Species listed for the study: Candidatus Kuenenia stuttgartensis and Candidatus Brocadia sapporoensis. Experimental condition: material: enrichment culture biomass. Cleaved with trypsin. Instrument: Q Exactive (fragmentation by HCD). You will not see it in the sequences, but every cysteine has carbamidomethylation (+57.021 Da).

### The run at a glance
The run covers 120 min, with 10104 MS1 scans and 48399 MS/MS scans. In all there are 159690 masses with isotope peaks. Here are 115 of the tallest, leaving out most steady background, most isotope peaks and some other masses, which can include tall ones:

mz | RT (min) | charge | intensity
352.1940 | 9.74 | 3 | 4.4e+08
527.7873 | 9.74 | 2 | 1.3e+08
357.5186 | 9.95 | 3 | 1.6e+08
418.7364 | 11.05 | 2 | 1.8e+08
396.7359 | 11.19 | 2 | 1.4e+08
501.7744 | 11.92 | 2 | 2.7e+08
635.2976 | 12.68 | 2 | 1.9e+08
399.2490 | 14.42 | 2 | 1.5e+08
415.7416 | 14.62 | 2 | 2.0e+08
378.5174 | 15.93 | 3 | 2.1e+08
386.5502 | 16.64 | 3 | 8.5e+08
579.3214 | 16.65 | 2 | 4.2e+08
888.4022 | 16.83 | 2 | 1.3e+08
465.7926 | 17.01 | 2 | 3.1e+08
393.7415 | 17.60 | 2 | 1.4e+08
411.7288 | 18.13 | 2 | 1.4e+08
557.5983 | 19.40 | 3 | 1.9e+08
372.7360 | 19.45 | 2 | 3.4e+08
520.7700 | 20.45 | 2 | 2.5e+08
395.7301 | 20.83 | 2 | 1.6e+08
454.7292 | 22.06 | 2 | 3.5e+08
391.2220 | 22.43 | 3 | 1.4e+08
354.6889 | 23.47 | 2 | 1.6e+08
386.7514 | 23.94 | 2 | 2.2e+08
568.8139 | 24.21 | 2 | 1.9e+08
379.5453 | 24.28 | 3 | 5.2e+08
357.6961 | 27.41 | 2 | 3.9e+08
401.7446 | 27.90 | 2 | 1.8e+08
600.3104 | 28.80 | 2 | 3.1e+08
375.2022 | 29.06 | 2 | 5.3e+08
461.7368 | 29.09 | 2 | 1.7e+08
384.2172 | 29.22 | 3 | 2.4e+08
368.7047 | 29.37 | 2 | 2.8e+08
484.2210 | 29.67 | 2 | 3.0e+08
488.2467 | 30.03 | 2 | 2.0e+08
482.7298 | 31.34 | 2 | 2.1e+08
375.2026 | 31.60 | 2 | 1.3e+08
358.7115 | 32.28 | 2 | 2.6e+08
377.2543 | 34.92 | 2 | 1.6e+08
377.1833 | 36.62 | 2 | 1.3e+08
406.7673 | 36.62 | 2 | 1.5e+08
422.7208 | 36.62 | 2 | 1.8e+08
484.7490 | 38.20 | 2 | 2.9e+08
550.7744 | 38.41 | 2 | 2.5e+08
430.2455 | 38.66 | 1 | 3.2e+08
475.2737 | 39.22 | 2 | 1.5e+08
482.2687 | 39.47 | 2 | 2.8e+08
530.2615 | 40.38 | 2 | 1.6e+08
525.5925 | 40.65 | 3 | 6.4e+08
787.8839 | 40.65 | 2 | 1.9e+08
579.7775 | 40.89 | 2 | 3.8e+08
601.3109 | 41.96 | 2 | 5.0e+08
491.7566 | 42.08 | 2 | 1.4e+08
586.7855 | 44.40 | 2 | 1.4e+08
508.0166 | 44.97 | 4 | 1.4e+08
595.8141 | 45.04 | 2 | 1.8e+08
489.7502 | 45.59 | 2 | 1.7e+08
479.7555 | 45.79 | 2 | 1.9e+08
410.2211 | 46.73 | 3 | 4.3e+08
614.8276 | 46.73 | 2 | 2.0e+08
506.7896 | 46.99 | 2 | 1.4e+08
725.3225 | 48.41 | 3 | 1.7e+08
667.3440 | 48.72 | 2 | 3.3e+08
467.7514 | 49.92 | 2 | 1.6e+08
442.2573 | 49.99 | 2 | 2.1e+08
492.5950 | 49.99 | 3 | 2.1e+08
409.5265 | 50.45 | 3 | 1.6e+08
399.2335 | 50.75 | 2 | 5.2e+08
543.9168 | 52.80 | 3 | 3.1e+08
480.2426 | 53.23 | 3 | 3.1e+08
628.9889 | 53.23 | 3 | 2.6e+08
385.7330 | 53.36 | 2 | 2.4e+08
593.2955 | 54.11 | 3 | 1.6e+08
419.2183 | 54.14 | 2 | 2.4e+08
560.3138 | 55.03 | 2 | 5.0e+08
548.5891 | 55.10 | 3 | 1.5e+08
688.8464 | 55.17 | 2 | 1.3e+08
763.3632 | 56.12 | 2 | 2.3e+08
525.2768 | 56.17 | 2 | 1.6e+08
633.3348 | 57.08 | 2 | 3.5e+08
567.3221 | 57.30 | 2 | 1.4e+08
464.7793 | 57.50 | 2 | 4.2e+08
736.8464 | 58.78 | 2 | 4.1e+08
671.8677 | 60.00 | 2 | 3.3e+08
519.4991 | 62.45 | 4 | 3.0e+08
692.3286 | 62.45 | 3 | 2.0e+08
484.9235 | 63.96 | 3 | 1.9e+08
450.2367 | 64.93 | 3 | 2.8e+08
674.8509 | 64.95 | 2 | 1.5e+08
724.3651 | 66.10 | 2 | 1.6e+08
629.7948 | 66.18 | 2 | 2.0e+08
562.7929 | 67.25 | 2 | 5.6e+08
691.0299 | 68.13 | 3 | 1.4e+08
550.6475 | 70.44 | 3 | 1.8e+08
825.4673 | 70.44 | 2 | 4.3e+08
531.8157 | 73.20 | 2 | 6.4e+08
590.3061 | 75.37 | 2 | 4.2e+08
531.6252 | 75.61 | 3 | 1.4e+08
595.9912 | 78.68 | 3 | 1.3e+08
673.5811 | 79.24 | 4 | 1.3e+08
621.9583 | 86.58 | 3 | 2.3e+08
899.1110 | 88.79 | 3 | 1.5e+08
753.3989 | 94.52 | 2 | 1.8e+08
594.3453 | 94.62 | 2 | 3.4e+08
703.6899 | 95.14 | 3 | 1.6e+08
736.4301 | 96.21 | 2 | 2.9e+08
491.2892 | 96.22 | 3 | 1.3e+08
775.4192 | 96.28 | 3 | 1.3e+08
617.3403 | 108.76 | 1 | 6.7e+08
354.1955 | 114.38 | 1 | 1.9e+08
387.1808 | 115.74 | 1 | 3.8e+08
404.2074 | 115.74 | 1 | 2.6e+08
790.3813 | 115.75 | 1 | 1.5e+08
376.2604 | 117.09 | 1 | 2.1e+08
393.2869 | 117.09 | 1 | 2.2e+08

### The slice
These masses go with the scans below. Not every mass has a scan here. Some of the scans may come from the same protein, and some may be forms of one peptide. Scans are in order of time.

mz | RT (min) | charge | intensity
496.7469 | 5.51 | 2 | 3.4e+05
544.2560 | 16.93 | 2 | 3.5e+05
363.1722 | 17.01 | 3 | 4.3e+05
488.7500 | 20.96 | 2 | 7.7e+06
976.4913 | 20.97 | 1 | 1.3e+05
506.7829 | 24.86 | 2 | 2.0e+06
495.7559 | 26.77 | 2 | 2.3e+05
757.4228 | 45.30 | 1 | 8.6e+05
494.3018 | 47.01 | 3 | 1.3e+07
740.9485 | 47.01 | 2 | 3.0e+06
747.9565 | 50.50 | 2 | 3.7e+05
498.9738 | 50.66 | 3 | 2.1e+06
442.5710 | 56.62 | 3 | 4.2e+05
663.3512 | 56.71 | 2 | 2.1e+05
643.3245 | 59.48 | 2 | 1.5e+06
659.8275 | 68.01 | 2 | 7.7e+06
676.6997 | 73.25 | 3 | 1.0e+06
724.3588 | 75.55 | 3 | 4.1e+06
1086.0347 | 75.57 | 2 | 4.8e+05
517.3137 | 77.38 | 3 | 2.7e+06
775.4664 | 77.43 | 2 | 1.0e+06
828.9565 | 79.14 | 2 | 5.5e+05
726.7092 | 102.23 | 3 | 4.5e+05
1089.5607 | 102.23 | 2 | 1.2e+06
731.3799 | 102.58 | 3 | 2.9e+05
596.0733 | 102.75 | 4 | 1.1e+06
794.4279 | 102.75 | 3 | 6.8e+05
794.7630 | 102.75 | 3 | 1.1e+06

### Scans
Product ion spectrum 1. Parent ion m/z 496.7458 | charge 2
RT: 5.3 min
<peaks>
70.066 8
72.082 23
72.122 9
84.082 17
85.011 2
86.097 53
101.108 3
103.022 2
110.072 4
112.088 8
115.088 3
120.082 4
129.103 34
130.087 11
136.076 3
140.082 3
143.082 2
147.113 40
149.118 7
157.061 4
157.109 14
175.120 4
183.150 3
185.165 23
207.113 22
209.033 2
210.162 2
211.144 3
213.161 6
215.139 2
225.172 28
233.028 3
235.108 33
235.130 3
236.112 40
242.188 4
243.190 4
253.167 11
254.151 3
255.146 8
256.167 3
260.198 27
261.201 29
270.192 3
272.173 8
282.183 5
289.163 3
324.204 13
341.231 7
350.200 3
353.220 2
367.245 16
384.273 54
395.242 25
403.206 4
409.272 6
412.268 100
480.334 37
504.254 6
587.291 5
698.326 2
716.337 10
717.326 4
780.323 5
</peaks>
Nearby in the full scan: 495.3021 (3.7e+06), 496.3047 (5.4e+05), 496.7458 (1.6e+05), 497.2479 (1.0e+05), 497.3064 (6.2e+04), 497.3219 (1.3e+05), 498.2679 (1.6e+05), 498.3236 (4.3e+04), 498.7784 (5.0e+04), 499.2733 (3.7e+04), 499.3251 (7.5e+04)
Proposed peptide: VLEM(ox)TNNR, probability 98%
Source protein: NADP-dependent isopropanol dehydrogenase (adh, Q1Q2Z1, Kuenenia stuttgartiensis)
Assigned peaks: 72.082 V immonium; 86.097 L/I immonium; 112.088 R-NH3 immonium; 157.109 y1-H2O; 175.120 y1; 185.165 a2; 213.161 b2; 289.163 y2; 403.206 y3; 504.254 y4; 587.291 y5-CH4SO; 716.337 y6-CH4SO

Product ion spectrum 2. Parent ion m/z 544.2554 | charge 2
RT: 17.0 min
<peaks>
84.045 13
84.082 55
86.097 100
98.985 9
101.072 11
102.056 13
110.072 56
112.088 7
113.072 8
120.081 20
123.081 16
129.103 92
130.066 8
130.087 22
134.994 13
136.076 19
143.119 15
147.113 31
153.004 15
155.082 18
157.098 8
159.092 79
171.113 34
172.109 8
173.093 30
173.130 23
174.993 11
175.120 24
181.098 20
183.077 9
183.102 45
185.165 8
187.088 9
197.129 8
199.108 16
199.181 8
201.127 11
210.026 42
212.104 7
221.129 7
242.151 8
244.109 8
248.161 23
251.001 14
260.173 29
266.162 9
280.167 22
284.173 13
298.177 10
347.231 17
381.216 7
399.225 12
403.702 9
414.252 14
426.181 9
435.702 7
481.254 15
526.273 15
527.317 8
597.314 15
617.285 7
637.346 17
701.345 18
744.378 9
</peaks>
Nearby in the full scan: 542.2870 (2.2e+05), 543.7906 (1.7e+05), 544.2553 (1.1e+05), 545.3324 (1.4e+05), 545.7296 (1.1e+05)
Proposed peptide: EAWGVGM(ox)GHK, probability 90%
Source protein: NADP-dependent isopropanol dehydrogenase (adh, Q1Q2Z1, Kuenenia stuttgartiensis)
Assigned peaks: 84.045 E-H2O immonium; 84.082 K-NH3 immonium; 102.056 a1; 110.072 H immonium; 129.103 y1-H2O; 130.087 y1-NH3; 147.113 y1; 159.092 W immonium; 173.093 a2; 183.077 b2-H2O; 266.162 y2-H2O; 284.173 y2; 426.181 b4-H2O; 435.702 y8-NH3^2; 481.254 y5-CH4SO; 637.346 y7-CH4SO; 701.345 y7

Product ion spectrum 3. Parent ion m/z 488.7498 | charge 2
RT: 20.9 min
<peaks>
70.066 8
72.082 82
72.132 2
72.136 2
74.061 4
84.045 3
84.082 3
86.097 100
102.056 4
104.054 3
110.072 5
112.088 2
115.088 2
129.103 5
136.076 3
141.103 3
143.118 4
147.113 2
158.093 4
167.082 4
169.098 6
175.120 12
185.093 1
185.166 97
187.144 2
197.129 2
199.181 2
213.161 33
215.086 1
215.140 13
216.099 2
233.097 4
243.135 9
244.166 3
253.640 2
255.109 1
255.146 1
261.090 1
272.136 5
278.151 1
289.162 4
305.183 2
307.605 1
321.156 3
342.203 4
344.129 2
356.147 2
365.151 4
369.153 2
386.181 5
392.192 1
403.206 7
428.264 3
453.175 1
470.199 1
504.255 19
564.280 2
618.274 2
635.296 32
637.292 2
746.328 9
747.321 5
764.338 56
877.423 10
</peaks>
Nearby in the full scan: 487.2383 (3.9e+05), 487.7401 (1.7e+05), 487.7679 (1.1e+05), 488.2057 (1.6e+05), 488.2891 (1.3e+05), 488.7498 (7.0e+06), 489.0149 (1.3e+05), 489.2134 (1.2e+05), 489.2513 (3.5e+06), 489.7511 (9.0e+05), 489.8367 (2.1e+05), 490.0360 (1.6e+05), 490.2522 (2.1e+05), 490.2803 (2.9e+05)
Against scan 1, the neutral mass is about 15.99 Da lighter. Recurring here: that scan's b2, y1, y2, y3 and y4.
Proposed peptide: VLEMTNNR, probability 99%
Source protein: NADP-dependent isopropanol dehydrogenase (adh, Q1Q2Z1, Kuenenia stuttgartiensis)
Assigned peaks: 72.082 V immonium; 74.061 T immonium; 84.045 E-H2O immonium; 86.097 L/I immonium; 102.056 E immonium; 104.054 M immonium; 112.088 R-NH3 immonium; 158.093 y1-NH3; 175.120 y1; 185.166 a2; 213.161 b2; 215.086 int(MT-H2O); 215.140 int(LE-CO); 216.099 int(TN); 233.097 int(MT); 243.135 int(LE); 261.090 int(EM); 272.136 y2-NH3; 289.162 y2; 342.203 b3; 386.181 y3-NH3; 403.206 y3; 504.255 y4; 618.274 y5-NH3; 635.296 y5; 746.328 y6-H2O; 764.338 y6; 877.423 y7

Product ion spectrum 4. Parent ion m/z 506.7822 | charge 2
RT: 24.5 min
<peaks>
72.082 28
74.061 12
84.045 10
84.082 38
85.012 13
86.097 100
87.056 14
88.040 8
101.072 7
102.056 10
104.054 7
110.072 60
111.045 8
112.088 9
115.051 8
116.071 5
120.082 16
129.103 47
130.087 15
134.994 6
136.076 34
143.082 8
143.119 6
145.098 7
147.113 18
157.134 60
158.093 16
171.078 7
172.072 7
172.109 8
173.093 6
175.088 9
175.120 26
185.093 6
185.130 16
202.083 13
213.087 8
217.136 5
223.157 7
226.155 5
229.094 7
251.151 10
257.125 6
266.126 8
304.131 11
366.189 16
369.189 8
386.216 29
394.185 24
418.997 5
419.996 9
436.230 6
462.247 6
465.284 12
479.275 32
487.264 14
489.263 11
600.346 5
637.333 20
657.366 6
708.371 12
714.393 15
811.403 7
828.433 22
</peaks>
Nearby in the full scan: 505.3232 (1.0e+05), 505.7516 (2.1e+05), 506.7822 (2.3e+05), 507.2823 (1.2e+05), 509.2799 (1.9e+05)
Proposed peptide: AINGGLTPGGR, probability 99%
Source protein: NADP-dependent isopropanol dehydrogenase (adh, Q1Q2Z1, Kuenenia stuttgartiensis)
Assigned peaks: 74.061 T immonium; 86.097 L/I immonium; 87.056 N immonium; 112.088 R-NH3 immonium; 157.134 a2; 158.093 y1-NH3; 175.120 y1; 185.130 b2; 229.094 int(NGG); 369.189 y4-NH3; 386.216 y4; 487.264 y5; 600.346 y6; 657.366 y7; 714.393 y8; 811.403 y9-NH3; 828.433 y9

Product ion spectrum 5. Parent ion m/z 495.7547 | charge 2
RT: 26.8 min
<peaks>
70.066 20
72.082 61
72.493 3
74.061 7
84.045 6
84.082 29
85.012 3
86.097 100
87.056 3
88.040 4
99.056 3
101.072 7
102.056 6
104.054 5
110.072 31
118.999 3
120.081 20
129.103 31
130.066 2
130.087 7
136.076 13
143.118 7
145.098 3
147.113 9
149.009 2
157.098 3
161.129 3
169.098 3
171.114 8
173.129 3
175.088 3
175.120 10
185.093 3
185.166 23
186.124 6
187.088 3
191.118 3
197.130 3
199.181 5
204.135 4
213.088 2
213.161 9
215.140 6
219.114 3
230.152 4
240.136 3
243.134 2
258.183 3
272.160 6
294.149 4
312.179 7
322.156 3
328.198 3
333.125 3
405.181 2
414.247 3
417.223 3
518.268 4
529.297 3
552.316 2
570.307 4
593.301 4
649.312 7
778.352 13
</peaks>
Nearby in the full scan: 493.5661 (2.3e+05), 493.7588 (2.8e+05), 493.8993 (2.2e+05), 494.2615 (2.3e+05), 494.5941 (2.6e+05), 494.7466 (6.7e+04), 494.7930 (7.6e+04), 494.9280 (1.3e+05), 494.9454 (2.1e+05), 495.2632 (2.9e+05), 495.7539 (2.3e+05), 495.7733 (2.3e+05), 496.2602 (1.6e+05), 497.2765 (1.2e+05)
Proposed peptide: no peptide assigned

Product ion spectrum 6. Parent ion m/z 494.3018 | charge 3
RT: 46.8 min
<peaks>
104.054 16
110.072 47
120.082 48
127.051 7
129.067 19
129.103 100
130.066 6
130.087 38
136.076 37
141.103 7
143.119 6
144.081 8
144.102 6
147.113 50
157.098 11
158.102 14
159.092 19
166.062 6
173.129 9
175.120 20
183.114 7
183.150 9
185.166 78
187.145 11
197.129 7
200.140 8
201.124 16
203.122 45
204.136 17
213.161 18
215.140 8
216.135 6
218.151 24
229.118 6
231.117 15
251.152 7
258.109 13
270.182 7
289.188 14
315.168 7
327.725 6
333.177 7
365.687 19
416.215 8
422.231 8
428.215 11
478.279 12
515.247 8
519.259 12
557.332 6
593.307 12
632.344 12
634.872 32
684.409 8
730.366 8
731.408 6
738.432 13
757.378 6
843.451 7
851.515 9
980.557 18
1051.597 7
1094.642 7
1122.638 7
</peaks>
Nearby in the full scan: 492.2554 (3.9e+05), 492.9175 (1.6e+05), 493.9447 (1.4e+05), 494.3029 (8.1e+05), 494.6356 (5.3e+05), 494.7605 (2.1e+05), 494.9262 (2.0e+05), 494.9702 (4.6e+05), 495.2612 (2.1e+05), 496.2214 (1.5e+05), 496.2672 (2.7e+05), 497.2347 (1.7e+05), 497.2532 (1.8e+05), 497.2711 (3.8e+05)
Proposed peptide: IVGVGSRPALIEAAK, probability 90%
Source protein: NADP-dependent isopropanol dehydrogenase (adh, Q1Q2Z1, Kuenenia stuttgartiensis)
Assigned peaks: 129.103 y1-H2O; 130.087 y1-NH3; 147.113 y1; 185.166 a2; 200.140 y2-H2O; 201.124 y2-NH3; 213.161 b2; 218.151 y2; 270.182 b3; 289.188 y3; 634.872 y13^2; 684.409 y14^2; 1094.642 y11-H2O

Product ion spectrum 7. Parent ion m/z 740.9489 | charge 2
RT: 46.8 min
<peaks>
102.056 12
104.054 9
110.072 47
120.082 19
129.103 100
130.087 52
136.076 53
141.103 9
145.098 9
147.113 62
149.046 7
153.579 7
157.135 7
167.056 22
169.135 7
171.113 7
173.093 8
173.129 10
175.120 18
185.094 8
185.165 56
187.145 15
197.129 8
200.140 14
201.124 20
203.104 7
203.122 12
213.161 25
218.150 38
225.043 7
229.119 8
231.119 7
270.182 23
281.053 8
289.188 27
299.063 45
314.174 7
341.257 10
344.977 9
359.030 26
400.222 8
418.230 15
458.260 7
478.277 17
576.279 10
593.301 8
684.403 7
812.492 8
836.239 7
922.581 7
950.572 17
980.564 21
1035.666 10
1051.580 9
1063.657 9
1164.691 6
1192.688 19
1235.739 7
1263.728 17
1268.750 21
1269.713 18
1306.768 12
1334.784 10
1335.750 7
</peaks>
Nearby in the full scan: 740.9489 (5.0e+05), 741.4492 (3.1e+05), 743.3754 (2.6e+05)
Same neutral mass as scan 6, in a different charge state and at about the same time. Recurring here: scan 6's b2, b3, y1, y2, y3 and y14^2.
Proposed peptide: IVGVGSRPALIEAAK, probability 99%
Source protein: NADP-dependent isopropanol dehydrogenase (adh, Q1Q2Z1, Kuenenia stuttgartiensis)
Assigned peaks: 102.056 E immonium; 129.103 y1-H2O; 130.087 y1-NH3; 147.113 y1; 185.165 a2; 200.140 y2-H2O; 201.124 y2-NH3; 213.161 b2; 218.150 y2; 270.182 b3; 289.188 y3; 314.174 int(IEA); 400.222 y4-H2O; 418.230 y4; 684.403 y14^2; 812.492 y8; 922.581 a10; 950.572 b10; 1035.666 a11; 1063.657 b11; 1263.728 b13; 1268.750 y13; 1334.784 b14

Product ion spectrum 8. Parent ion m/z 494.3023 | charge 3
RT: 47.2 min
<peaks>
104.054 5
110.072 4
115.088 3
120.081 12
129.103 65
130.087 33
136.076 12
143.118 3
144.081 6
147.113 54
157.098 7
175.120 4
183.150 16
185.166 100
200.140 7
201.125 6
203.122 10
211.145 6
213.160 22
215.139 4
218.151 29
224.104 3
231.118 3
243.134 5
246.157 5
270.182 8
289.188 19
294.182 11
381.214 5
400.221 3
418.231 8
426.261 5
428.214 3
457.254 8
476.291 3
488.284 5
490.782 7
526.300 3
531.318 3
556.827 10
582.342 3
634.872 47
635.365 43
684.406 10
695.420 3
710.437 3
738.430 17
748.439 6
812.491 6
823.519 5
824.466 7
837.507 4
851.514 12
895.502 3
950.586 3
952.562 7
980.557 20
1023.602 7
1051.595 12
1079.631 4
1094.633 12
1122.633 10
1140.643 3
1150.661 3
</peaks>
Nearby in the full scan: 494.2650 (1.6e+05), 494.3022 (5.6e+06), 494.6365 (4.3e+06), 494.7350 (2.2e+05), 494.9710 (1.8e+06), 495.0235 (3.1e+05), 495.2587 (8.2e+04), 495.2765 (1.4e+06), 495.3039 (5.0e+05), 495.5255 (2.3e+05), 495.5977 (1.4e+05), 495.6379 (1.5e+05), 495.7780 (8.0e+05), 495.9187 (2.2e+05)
The same precursor as scan 6 and at about the same time. The peaks in common include that scan's b2, b3, y1, y2, y3, y13^2 and y14^2.
Proposed peptide: IVGVGSRPALIEAAK, probability 99%
Source protein: NADP-dependent isopropanol dehydrogenase (adh, Q1Q2Z1, Kuenenia stuttgartiensis)
Assigned peaks: 129.103 y1-H2O; 130.087 y1-NH3; 147.113 y1; 157.098 int(VG); 185.166 a2; 200.140 y2-H2O; 201.125 y2-NH3; 213.160 b2; 215.139 int(IE-CO); 218.151 y2; 243.134 int(IE); 270.182 b3; 289.188 y3; 400.221 y4-H2O; 418.231 y4; 476.291 y9-NH3^2; 531.318 y5; 556.827 y11^2; 634.872 y13^2; 684.406 y14^2; 812.491 y8; 950.586 b10; 1094.633 y11-H2O

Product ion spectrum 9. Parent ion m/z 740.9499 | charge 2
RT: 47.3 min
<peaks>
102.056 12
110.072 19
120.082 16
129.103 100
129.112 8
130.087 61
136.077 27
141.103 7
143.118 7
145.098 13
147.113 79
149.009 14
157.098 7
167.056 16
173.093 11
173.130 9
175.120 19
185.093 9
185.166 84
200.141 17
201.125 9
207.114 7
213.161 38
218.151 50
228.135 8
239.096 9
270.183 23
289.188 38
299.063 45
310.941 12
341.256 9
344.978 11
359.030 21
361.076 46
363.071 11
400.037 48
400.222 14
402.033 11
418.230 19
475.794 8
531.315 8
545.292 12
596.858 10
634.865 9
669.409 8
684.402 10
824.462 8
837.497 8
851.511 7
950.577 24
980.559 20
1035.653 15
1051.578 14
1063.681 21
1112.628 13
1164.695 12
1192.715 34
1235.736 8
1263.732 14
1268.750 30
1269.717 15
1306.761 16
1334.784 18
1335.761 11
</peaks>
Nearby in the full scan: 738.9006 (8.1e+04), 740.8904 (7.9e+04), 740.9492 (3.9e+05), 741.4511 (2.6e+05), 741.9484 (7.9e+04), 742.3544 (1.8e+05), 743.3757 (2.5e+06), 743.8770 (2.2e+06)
The same neutral mass as scan 8, in a different charge state and at about the same time. The peaks in common include that scan's b10, y1, y2, y3, y4, y5, y13^2 and y14^2.
Proposed peptide: IVGVGSRPALIEAAK, probability 99%
Source protein: NADP-dependent isopropanol dehydrogenase (adh, Q1Q2Z1, Kuenenia stuttgartiensis)
Assigned peaks: 102.056 E immonium; 129.103 y1-H2O; 130.087 y1-NH3; 147.113 y1; 157.098 int(VG); 185.166 a2; 200.141 y2-H2O; 201.125 y2-NH3; 213.161 b2; 218.151 y2; 270.183 b3; 289.188 y3; 400.222 y4-H2O; 418.230 y4; 475.794 b10^2; 531.315 y5; 596.858 b12^2; 634.865 y13^2; 669.409 b7; 684.402 y14^2; 837.497 b9; 950.577 b10; 1063.681 b11; 1112.628 y11; 1192.715 b12; 1263.732 b13; 1268.750 y13; 1334.784 b14

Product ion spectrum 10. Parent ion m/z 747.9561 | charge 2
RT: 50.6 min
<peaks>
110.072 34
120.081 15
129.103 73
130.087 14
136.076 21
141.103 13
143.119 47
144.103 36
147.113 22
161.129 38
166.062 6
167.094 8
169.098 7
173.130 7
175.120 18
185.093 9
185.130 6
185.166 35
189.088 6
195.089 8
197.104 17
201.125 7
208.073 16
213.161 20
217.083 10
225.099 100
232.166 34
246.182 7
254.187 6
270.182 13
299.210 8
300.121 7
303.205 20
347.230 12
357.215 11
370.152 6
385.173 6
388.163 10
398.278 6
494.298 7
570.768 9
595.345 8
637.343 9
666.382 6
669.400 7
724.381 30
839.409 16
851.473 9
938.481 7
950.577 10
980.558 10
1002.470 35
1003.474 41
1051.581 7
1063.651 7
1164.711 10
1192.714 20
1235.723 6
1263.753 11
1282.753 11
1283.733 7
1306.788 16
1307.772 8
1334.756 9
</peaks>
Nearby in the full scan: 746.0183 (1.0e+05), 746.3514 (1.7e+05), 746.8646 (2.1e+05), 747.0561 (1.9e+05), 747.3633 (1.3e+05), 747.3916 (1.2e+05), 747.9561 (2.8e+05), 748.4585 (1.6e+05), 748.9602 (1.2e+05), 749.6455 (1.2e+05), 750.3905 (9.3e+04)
Proposed peptide: unidentified

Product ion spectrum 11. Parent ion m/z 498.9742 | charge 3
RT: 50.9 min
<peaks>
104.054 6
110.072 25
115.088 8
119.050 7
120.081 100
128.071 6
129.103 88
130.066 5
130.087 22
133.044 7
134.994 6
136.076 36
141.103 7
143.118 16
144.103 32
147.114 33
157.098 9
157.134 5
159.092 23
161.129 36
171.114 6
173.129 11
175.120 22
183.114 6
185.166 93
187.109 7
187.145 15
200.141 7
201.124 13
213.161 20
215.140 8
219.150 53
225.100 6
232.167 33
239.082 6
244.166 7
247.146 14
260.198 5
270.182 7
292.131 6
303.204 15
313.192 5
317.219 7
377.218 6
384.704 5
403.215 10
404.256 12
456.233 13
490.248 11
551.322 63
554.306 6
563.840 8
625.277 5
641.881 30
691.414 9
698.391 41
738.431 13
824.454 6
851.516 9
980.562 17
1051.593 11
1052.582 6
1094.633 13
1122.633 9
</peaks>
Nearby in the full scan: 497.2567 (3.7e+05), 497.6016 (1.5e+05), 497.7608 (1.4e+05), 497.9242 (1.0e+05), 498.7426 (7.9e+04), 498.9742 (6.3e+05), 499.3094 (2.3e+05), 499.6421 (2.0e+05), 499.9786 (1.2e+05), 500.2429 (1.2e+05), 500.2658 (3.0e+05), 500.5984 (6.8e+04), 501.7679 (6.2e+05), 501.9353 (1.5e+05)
Proposed peptide: unknown

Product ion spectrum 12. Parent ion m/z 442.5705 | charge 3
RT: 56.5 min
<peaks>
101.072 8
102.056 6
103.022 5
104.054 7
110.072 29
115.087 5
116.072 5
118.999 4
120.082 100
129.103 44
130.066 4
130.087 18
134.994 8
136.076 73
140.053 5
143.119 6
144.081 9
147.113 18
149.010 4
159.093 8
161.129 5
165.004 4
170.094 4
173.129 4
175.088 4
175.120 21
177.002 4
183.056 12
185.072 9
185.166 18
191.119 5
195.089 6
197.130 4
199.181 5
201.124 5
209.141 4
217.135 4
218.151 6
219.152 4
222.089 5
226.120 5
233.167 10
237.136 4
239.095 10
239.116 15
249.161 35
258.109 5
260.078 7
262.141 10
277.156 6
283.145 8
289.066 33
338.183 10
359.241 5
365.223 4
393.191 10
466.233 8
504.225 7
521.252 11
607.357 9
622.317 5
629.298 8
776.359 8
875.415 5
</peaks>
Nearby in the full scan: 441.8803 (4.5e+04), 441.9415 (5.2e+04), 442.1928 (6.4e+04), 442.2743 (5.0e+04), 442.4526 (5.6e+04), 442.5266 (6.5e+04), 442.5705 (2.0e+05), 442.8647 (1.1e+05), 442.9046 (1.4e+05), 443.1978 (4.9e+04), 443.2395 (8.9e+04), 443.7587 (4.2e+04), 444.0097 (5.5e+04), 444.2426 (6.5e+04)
Proposed peptide: LVTHVFYGFDK, probability 99%
Source protein: NADP-dependent isopropanol dehydrogenase (adh, Q1Q2Z1, Kuenenia stuttgartiensis)
Assigned peaks: 110.072 H immonium; 120.082 F immonium; 129.103 y1-H2O; 130.087 y1-NH3; 136.076 Y immonium; 147.113 y1; 173.129 int(VT-CO); 185.166 a2; 201.124 int(VT); 209.141 int(HV-CO); 217.135 b4-H2O^2; 237.136 int(HV); 239.116 int(TH); 262.141 y2; 338.183 int(VTH); 466.233 y4; 629.298 y5; 776.359 y6; 875.415 y7

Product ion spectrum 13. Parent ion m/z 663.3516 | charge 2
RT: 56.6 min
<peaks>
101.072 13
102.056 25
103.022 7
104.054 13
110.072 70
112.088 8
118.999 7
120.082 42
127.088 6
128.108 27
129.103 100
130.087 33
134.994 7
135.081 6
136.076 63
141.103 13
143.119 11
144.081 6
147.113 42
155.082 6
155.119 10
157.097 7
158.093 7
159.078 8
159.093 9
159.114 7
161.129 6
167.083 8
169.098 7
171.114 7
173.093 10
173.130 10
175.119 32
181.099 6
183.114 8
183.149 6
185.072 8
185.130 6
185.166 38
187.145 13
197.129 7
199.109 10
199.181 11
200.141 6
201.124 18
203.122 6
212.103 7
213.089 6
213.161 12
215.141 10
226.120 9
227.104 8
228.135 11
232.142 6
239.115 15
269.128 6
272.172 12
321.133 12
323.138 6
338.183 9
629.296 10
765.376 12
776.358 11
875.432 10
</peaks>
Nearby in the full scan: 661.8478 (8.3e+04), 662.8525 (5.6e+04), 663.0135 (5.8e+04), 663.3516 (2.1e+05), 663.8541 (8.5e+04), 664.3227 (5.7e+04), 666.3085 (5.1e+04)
Same neutral mass as scan 12, at another charge and at about the same time. The peaks in common include scan 12's y1, y5, y6 and y7.
Proposed peptide: LVTHVFYGFDK, probability 99%
Source protein: NADP-dependent isopropanol dehydrogenase (adh, Q1Q2Z1, Kuenenia stuttgartiensis)
Assigned peaks: 110.072 H immonium; 120.082 F immonium; 129.103 y1-H2O; 130.087 y1-NH3; 136.076 Y immonium; 147.113 y1; 185.166 a2; 213.161 b2; 338.183 int(VTH); 629.296 y5; 776.358 y6; 875.432 y7

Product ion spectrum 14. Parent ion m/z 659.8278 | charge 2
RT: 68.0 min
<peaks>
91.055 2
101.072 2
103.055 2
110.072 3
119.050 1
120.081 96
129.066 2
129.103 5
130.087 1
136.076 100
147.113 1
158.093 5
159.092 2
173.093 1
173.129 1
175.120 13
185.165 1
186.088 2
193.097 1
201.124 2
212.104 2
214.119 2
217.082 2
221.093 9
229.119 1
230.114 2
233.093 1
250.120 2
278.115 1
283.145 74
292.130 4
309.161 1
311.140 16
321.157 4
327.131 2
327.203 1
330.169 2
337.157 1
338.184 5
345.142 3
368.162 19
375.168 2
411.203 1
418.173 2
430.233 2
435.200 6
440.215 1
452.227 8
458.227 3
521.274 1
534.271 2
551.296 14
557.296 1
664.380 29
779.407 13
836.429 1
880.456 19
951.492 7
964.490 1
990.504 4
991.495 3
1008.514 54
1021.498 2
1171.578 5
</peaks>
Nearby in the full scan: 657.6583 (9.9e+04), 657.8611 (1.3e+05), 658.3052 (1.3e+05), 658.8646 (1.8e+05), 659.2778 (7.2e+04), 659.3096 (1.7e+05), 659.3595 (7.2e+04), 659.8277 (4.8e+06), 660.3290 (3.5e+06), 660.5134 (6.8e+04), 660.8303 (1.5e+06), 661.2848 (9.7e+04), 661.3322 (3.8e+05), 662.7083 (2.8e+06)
Proposed peptide: FYGATDIVNYR, probability 99%
Source protein: NADP-dependent isopropanol dehydrogenase (adh, Q1Q2Z1, Kuenenia stuttgartiensis)
Assigned peaks: 101.072 int(GA-CO); 120.081 F immonium; 129.066 int(GA); 136.076 Y immonium; 158.093 y1-NH3; 173.093 int(AT); 175.120 y1; 193.097 int(YG-CO); 201.124 int(DI-CO); 212.104 int(GAT-H2O); 214.119 int(VN); 217.082 int(TD); 221.093 int(YG); 229.119 int(DI); 230.114 int(GAT); 250.120 int(NY-CO); 278.115 int(NY); 283.145 a2; 292.130 int(YGA); 311.140 b2; 321.157 y2-NH3; 327.203 int(IVN); 330.169 int(TDI); 338.184 y2; 345.142 int(GATD); 368.162 b3; 435.200 y3-NH3; 452.227 y3; 534.271 y4-NH3; 551.296 y4; 664.380 y5; 779.407 y6; 880.456 y7; 951.492 y8; 990.504 y9-H2O; 991.495 y9-NH3; 1008.514 y9; 1171.578 y10

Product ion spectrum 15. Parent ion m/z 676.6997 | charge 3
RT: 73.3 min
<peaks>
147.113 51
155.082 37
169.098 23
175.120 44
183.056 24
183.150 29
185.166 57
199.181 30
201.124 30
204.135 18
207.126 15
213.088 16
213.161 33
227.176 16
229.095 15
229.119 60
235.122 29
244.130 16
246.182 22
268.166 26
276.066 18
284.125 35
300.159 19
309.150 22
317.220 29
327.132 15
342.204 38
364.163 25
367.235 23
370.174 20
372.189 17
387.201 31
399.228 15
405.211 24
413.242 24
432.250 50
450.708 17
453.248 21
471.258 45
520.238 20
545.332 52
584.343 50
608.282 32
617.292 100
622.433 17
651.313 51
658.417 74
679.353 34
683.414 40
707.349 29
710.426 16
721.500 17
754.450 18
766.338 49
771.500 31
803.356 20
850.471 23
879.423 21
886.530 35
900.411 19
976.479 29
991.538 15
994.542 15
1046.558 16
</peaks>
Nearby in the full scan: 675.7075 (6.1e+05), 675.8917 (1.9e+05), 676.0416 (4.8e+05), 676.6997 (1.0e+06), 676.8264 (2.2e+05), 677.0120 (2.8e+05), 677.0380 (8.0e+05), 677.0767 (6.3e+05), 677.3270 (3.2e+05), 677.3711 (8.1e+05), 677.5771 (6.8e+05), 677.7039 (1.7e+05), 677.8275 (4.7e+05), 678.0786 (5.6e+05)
Proposed peptide: GADKVIVAGGNCDILIDAVK, probability 99%
Source protein: NADP-dependent isopropanol dehydrogenase (adh, Q1Q2Z1, Kuenenia stuttgartiensis)
Assigned peaks: 147.113 y1; 229.095 int(GGN); 246.182 y2; 300.159 int(IDA); 317.220 y3; 342.204 int(DIL); 372.189 b4; 399.228 int(IDAV); 413.242 int(LIDA); 432.250 y4; 453.248 b5-H2O; 471.258 b5; 545.332 y5; 584.343 b6; 658.417 y6; 683.414 b7; 754.450 b8; 771.500 y7; 886.530 y8; 1046.558 y9
Further peaks fit a co-eluting peptide: LLKPAVVVDNPLDTYPDR/3 at m/z 675.71, with 175.120 y1; 227.176 b2; 387.201 y3; 622.433 b6; 651.313 y5; 721.500 b7; 766.338 y6; 879.423 y7; 976.479 y8

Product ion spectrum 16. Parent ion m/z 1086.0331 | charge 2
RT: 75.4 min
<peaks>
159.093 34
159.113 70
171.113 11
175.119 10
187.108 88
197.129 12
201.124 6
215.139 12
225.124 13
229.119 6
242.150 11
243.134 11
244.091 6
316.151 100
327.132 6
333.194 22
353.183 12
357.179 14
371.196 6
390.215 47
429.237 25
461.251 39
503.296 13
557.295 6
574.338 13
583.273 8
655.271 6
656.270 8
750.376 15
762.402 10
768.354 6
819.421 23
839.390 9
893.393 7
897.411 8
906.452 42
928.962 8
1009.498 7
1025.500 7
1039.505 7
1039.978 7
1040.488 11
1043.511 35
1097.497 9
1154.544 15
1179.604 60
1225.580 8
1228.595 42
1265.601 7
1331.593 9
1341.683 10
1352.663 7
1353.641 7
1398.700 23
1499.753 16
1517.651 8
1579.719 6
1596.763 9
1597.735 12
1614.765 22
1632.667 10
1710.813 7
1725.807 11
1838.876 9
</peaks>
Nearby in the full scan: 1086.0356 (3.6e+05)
Proposed peptide: SVELQDTGLGQHSGGMLAGWK, probability 99%
Source protein: NADP-dependent isopropanol dehydrogenase (adh, Q1Q2Z1, Kuenenia stuttgartiensis)
Assigned peaks: 159.093 W immonium; 159.113 a2; 171.113 int(GL); 187.108 b2; 201.124 int(VE-CO); 215.139 int(EL-CO); 225.124 int(EL-H2O); 229.119 int(VE); 242.150 int(LQ); 243.134 int(EL); 316.151 b3; 333.194 y2; 353.183 int(ELQ-H2O); 357.179 int(LQD); 371.196 int(ELQ); 390.215 y3; 429.237 b4; 461.251 y4; 557.295 b5; 574.338 y5; 750.376 y15^2; 762.402 y7; 819.421 y8; 906.452 y9; 1025.500 y10-H2O; 1043.511 y10; 1154.544 y11-NH3; 1228.595 y12; 1341.683 y13; 1352.663 b13; 1398.700 y14; 1499.753 y15; 1579.719 b16-H2O; 1596.763 y16-H2O; 1597.735 b16; 1614.765 y16; 1710.813 b17; 1725.807 y17-NH3; 1838.876 b19

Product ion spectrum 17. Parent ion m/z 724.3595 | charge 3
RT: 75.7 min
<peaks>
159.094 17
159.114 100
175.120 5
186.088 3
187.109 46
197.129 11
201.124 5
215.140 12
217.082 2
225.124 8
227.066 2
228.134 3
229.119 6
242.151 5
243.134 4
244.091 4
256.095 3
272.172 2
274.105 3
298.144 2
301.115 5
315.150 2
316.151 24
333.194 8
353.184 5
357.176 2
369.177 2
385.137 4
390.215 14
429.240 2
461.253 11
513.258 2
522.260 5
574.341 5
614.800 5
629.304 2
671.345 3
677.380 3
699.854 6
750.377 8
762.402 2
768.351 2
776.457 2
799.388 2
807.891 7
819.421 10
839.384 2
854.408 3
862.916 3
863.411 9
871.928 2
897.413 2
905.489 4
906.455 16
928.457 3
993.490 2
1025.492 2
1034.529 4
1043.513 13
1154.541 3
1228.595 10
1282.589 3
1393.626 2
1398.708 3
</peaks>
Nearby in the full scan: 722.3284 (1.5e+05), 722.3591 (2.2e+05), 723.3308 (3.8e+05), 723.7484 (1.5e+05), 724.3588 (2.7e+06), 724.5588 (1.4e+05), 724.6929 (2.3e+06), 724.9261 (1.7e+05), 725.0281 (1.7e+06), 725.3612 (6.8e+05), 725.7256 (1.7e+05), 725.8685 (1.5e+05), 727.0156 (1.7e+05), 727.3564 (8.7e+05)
The same neutral mass as scan 16, in a different charge state and at about the same time. Recurring here: that scan's y5, y7, y8, y9, y10, y12, y14 and y15^2.
Proposed peptide: SVELQDTGLGQHSGGMLAGWK, probability 99%
Source protein: NADP-dependent isopropanol dehydrogenase (adh, Q1Q2Z1, Kuenenia stuttgartiensis)
Assigned peaks: 159.094 W immonium; 159.114 a2; 187.109 b2; 201.124 int(VE-CO); 215.140 int(EL-CO); 217.082 int(DT); 225.124 int(EL-H2O); 228.134 int(GLG); 229.119 int(VE); 242.151 int(LQ); 243.134 int(EL); 256.095 int(DTG-H2O); 274.105 int(DTG); 298.144 b3-H2O; 316.151 b3; 333.194 y2; 357.176 int(LQD); 390.215 y3; 429.240 b4; 461.253 y4; 513.258 y10-H2O^2; 522.260 y10^2; 574.341 y5; 614.800 y12^2; 671.345 y13^2; 699.854 y14^2; 750.377 y15^2; 762.402 y7; 807.891 y16^2; 819.421 y8; 862.916 y17-H2O^2; 863.411 y17-NH3^2; 871.928 y17^2; 906.455 y9; 928.457 y18^2; 1043.513 y10; 1154.541 y11-NH3; 1228.595 y12; 1398.708 y14
Further peaks fit a co-eluting peptide: ANDLEEVQVQFR/2 at m/z 724.37, with 175.120 y1; 186.088 b2; 301.115 b3; 677.380 y5; 905.489 y7; 1034.529 y8

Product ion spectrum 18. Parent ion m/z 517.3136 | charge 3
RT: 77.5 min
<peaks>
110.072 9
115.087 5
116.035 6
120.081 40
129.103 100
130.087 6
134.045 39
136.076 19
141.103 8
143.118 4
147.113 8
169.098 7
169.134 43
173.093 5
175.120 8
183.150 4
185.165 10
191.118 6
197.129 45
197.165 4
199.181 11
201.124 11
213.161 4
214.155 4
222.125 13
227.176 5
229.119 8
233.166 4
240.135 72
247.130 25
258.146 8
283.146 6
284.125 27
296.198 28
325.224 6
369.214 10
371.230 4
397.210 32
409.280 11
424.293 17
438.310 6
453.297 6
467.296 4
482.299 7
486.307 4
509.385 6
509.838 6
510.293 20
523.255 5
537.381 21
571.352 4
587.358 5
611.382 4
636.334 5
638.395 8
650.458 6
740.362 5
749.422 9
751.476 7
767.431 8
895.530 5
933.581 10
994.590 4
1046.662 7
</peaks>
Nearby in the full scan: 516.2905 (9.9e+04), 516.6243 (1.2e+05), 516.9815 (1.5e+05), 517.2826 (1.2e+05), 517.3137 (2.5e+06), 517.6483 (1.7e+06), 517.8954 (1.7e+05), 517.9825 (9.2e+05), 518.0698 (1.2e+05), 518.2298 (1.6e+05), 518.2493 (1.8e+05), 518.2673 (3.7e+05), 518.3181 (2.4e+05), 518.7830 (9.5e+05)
Proposed peptide: EKPADLIKPVVLID, probability 90%
Source protein: NADP-dependent isopropanol dehydrogenase (adh, Q1Q2Z1, Kuenenia stuttgartiensis)
Assigned peaks: 116.035 y1-H2O; 134.045 y1; 169.098 b3-H2O^2; 229.119 y2-H2O; 240.135 b2-H2O; 247.130 y2; 258.146 b2; 284.125 int(PAD); 296.198 int(PVV); 325.224 int(KPV); 397.210 int(PADL); 409.280 int(PVVL); 424.293 int(KPVV); 438.310 int(IKPV); 510.293 int(PADLI); 523.255 b5-H2O; 636.334 b6-H2O; 749.422 b7-H2O; 767.431 b7; 895.530 b8

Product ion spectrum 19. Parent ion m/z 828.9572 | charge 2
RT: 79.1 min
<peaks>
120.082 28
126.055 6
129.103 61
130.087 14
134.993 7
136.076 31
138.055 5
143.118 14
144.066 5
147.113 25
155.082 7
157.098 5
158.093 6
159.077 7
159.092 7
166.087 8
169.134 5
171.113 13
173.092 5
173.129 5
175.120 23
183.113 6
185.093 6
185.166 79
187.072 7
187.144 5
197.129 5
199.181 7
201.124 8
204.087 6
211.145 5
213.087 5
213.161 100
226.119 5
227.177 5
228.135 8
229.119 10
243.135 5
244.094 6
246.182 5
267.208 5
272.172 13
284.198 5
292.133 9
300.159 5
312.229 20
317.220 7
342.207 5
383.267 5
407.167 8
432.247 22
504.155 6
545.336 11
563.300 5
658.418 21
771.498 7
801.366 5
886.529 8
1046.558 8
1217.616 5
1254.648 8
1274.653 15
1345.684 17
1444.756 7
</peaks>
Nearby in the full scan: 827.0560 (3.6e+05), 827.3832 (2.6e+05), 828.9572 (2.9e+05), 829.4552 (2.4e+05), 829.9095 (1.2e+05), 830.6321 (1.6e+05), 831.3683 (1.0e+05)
Against scan 15, the neutral mass is about 371.18 Da lighter. Recurring here: scan 15's y2, y3, y4, y5, y6, y7, y8 and y9. Shifted by that mass: that scan's b6 to 213.161 (b2 here), b7 to 312.229 (b3 here), b8 to 383.267 (b4 here).
Proposed peptide: VIVAGGNCDILIDAVK, probability 99%
Source protein: NADP-dependent isopropanol dehydrogenase (adh, Q1Q2Z1, Kuenenia stuttgartiensis)
Assigned peaks: 129.103 y1-H2O; 130.087 y1-NH3; 143.118 int(VA-CO); 147.113 y1; 159.077 int(DA-CO); 171.113 int(VA); 185.166 a2; 187.072 int(DA); 199.181 int(IL-CO); 201.124 int(DI-CO); 213.161 b2; 227.177 int(IL); 228.135 int(VAG); 229.119 int(DI); 246.182 y2; 284.198 int(IVA); 300.159 int(IDA); 312.229 b3; 317.220 y3; 342.207 int(DIL); 383.267 b4; 432.247 y4; 545.336 y5; 658.418 y6; 771.498 y7; 886.529 y8; 1046.558 y9; 1217.616 y11; 1274.653 y12; 1345.684 y13; 1444.756 y14

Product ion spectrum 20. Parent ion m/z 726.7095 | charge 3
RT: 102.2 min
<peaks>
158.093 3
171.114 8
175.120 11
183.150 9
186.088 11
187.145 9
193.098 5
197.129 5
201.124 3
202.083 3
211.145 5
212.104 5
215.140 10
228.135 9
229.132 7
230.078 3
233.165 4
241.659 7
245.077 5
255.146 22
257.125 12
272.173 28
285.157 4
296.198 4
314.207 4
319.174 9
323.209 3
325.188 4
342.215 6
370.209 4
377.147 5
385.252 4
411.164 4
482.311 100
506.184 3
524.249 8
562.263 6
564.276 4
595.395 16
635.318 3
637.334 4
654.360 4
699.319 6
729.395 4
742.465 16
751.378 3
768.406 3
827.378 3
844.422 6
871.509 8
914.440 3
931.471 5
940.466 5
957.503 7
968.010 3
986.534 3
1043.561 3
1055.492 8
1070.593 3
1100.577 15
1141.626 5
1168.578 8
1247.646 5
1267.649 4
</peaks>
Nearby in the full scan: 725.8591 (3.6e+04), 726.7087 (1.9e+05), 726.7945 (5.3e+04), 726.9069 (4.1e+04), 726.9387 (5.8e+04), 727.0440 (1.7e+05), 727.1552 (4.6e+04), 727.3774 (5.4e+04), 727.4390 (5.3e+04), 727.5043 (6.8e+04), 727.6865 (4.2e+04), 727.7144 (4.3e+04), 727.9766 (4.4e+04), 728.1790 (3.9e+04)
Proposed peptide: AGGAIGNINYFGGDEFIPIPR, probability 99%
Source protein: NADP-dependent isopropanol dehydrogenase (adh, Q1Q2Z1, Kuenenia stuttgartiensis)
Assigned peaks: 158.093 a3; 175.120 y1; 183.150 int(IP-CO); 186.088 b3; 211.145 int(IP); 229.132 a4; 230.078 int(GGD); 241.659 y4^2; 245.077 int(DE); 255.146 y2-NH3; 257.125 b4; 272.173 y2; 285.157 int(IGN); 342.215 a5; 370.209 b5; 377.147 int(FGGD); 482.311 y4; 524.249 b7-NH3; 595.395 y5; 637.334 b8-NH3; 654.360 b8; 742.465 y6; 751.378 b9-NH3; 768.406 b9; 871.509 y7; 914.440 b10-NH3; 931.471 b10; 986.534 y8; 1043.561 y9; 1100.577 y10; 1247.646 y11
Further peaks fit a co-eluting peptide: VAGYSNSSFVIDLQHQDGSR/3 at m/z 727.35, with 171.114 b2; 228.135 b3; 319.174 y3; 562.263 y5; 699.319 y6; 827.378 y7; 940.466 y8; 1055.492 y9; 1168.578 y10; 1267.649 y11

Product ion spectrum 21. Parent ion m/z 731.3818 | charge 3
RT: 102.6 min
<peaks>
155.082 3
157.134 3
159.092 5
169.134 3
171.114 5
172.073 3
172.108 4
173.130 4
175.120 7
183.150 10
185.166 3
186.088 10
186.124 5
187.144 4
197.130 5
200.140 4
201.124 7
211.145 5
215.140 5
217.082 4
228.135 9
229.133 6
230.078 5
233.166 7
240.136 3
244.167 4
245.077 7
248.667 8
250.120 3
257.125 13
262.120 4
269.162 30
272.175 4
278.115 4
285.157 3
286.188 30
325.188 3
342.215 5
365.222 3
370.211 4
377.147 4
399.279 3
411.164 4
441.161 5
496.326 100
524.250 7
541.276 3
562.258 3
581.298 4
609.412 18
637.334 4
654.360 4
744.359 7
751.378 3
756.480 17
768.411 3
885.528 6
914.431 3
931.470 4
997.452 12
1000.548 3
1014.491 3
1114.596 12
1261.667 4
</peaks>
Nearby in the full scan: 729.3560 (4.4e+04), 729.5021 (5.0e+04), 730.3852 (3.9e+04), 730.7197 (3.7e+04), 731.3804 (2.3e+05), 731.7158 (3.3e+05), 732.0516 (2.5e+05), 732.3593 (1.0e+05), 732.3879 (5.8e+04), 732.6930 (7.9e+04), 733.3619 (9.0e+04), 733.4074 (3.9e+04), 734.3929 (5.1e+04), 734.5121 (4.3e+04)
Relative to scan 20, this peptide measures about 14.02 Da heavier. The peaks in common include that scan's b3, b4, b5, b8, b9 and b10. Moved by the same mass, divided by the ion's charge: that scan's y2 to 286.188, y4 to 496.326, y4^2 to 248.667, y5 to 609.412, y6 to 756.480.
Proposed peptide: AGGAIGNINYFGGDEFIPIPR(me), probability 75%
Source protein: NADP-dependent isopropanol dehydrogenase (adh, Q1Q2Z1, Kuenenia stuttgartiensis), if the peptide is right
Assigned peaks: 171.114 int(IG); 172.073 int(GN); 172.108 y1-NH3; 183.150 int(IP-CO); 186.088 b3; 200.140 y3^2; 211.145 int(IP); 217.082 int(DE-CO); 228.135 int(NI); 230.078 int(GGD); 245.077 int(DE); 248.667 y4^2; 250.120 int(NY-CO); 257.125 b4; 262.120 int(FGG); 269.162 y2-NH3; 278.115 int(NY); 285.157 int(IGN); 286.188 y2; 342.215 a5; 370.211 b5; 377.147 int(FGGD); 399.279 y3; 496.326 y4; 524.250 b7-NH3; 541.276 b7; 609.412 y5; 637.334 b8-NH3; 654.360 b8; 751.378 b9-NH3; 756.480 y6; 768.411 b9; 885.528 y7; 931.470 b10; 1000.548 y8; 1114.596 y10; 1261.667 y11

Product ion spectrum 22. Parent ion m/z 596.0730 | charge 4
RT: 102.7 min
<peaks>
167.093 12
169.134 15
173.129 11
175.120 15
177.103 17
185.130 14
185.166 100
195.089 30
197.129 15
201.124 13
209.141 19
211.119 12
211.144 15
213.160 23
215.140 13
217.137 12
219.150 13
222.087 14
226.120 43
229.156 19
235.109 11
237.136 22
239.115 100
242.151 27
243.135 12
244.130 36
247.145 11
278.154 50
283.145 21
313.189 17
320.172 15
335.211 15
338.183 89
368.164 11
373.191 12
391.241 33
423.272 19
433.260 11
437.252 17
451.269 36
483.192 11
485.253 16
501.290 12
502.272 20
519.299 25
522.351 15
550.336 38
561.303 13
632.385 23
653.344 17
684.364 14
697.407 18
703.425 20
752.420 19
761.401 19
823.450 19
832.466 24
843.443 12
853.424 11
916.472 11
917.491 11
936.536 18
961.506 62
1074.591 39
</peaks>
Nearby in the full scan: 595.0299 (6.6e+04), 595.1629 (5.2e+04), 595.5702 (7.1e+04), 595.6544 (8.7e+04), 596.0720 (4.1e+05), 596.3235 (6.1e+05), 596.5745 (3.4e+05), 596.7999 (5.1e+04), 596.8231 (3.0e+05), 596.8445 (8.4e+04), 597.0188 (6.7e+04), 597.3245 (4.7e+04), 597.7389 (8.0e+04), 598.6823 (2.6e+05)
Proposed peptide: LVTHVFYGFDKIEEALQLMK, probability 99%
Source protein: NADP-dependent isopropanol dehydrogenase (adh, Q1Q2Z1, Kuenenia stuttgartiensis)
Assigned peaks: 185.166 a2; 213.160 b2; 278.154 y2; 313.189 int(ALQ); 320.172 int(VTH-H2O); 338.183 int(VTH); 368.164 int(FYG); 373.191 int(QLM); 391.241 y3; 423.272 a4; 433.260 b4-H2O; 437.252 int(VTHV); 451.269 b4; 483.192 int(YGFD); 485.253 int(THVF); 501.290 y4-H2O; 502.272 y4-NH3; 519.299 y4; 550.336 b5; 632.385 y5; 697.407 b6; 703.425 y6; 761.401 y13^2; 832.466 y7; 916.472 y15^2; 917.491 b8; 961.506 y8; 1074.591 y9

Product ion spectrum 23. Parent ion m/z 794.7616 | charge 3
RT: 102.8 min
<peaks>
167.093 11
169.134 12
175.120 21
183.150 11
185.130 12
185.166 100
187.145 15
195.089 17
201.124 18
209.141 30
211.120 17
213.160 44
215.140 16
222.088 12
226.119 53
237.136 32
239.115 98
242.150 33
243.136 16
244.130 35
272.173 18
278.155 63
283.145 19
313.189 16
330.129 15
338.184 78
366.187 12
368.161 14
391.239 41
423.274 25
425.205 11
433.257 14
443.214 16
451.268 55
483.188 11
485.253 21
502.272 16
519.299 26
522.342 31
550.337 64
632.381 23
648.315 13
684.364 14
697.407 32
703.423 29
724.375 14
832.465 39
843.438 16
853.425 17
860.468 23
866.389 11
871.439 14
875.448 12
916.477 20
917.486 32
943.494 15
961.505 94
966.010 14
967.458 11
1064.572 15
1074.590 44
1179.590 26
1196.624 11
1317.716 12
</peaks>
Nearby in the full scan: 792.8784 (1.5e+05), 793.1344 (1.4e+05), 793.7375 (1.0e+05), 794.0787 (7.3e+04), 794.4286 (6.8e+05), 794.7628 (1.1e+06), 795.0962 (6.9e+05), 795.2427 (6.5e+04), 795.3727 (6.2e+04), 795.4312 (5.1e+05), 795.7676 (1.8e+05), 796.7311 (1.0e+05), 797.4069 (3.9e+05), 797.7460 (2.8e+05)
Proposed peptide: LVTHVFYGFDKIEEALQLMK selected as M+1, probability 99%
Source protein: NADP-dependent isopropanol dehydrogenase (adh, Q1Q2Z1, Kuenenia stuttgartiensis)
Assigned peaks: 185.130 int(AL); 185.166 a2; 201.124 int(VT); 209.141 int(HV-CO); 211.120 int(TH-CO); 213.160 b2; 215.140 int(IE-CO); 237.136 int(HV); 239.115 int(TH); 242.150 int(LQ); 243.136 int(IE); 244.130 int(DK); 278.155 y2; 313.189 int(ALQ); 330.129 int(EEA); 338.184 int(VTH); 368.161 int(FYG); 391.239 y3; 423.274 a4; 433.257 b4-H2O; 443.214 int(IEEA); 451.268 b4; 483.188 int(YGFD); 485.253 int(THVF); 502.272 y4-NH3; 519.299 y4; 522.342 a5; 550.337 b5; 632.381 y5; 697.407 b6; 703.423 y6; 724.375 y12-NH3^2; 832.465 y7; 860.468 b7; 875.448 b15^2; 916.477 y15^2; 917.486 b8; 943.494 y8-H2O; 961.505 y8; 966.010 y16^2; 1064.572 b9; 1074.590 y9; 1179.590 b10; 1317.716 y11

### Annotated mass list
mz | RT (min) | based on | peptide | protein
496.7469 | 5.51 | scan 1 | VLEM(ox)TNNR | adh
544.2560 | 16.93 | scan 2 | EAWGVGM(ox)GHK | adh
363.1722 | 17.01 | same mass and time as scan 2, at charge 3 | EAWGVGM(ox)GHK | adh
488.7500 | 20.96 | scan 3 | VLEMTNNR | adh
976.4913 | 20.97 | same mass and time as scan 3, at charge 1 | VLEMTNNR | adh
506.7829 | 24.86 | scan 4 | AINGGLTPGGR | adh
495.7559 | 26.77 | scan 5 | unlabelled | -
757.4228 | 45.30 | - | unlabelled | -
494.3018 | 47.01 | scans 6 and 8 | IVGVGSRPALIEAAK | adh
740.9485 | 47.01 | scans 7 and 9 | IVGVGSRPALIEAAK | adh
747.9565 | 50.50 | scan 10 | unlabelled | -
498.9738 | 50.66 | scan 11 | unlabelled | -
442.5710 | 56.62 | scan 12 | LVTHVFYGFDK | adh
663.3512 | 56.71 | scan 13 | LVTHVFYGFDK | adh
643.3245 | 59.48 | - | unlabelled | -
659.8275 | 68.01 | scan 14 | FYGATDIVNYR | adh
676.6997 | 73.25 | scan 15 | GADKVIVAGGNCDILIDAVK | adh
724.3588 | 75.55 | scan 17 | SVELQDTGLGQHSGGMLAGWK | adh
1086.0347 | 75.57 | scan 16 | SVELQDTGLGQHSGGMLAGWK | adh
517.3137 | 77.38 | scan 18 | EKPADLIKPVVLID | adh
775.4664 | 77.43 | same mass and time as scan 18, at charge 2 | EKPADLIKPVVLID | adh
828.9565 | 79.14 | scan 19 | VIVAGGNCDILIDAVK | adh
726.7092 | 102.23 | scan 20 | AGGAIGNINYFGGDEFIPIPR | adh
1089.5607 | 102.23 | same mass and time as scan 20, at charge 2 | AGGAIGNINYFGGDEFIPIPR | adh
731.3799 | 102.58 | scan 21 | AGGAIGNINYFGGDEFIPIPR(me) (uncertain) | adh, if the peptide is right
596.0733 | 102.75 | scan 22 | LVTHVFYGFDKIEEALQLMK | adh
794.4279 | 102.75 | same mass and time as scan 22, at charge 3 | LVTHVFYGFDKIEEALQLMK | adh
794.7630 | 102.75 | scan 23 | LVTHVFYGFDKIEEALQLMK selected as M+1 | adh

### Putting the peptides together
- Scans 1, 2, 3, 4, 6, 7, 8, 9, 12, 13, 14, 15, 16, 17, 18, 19, 20, 22 and 23: 12 peptides of NADP-dependent isopropanol dehydrogenase (adh, Q1Q2Z1, Kuenenia stuttgartiensis). These scans cover residues 91-111, 194-219, 227-254, 258-299 and 319-352 of its 352 residues. Scan 21 may belong here too.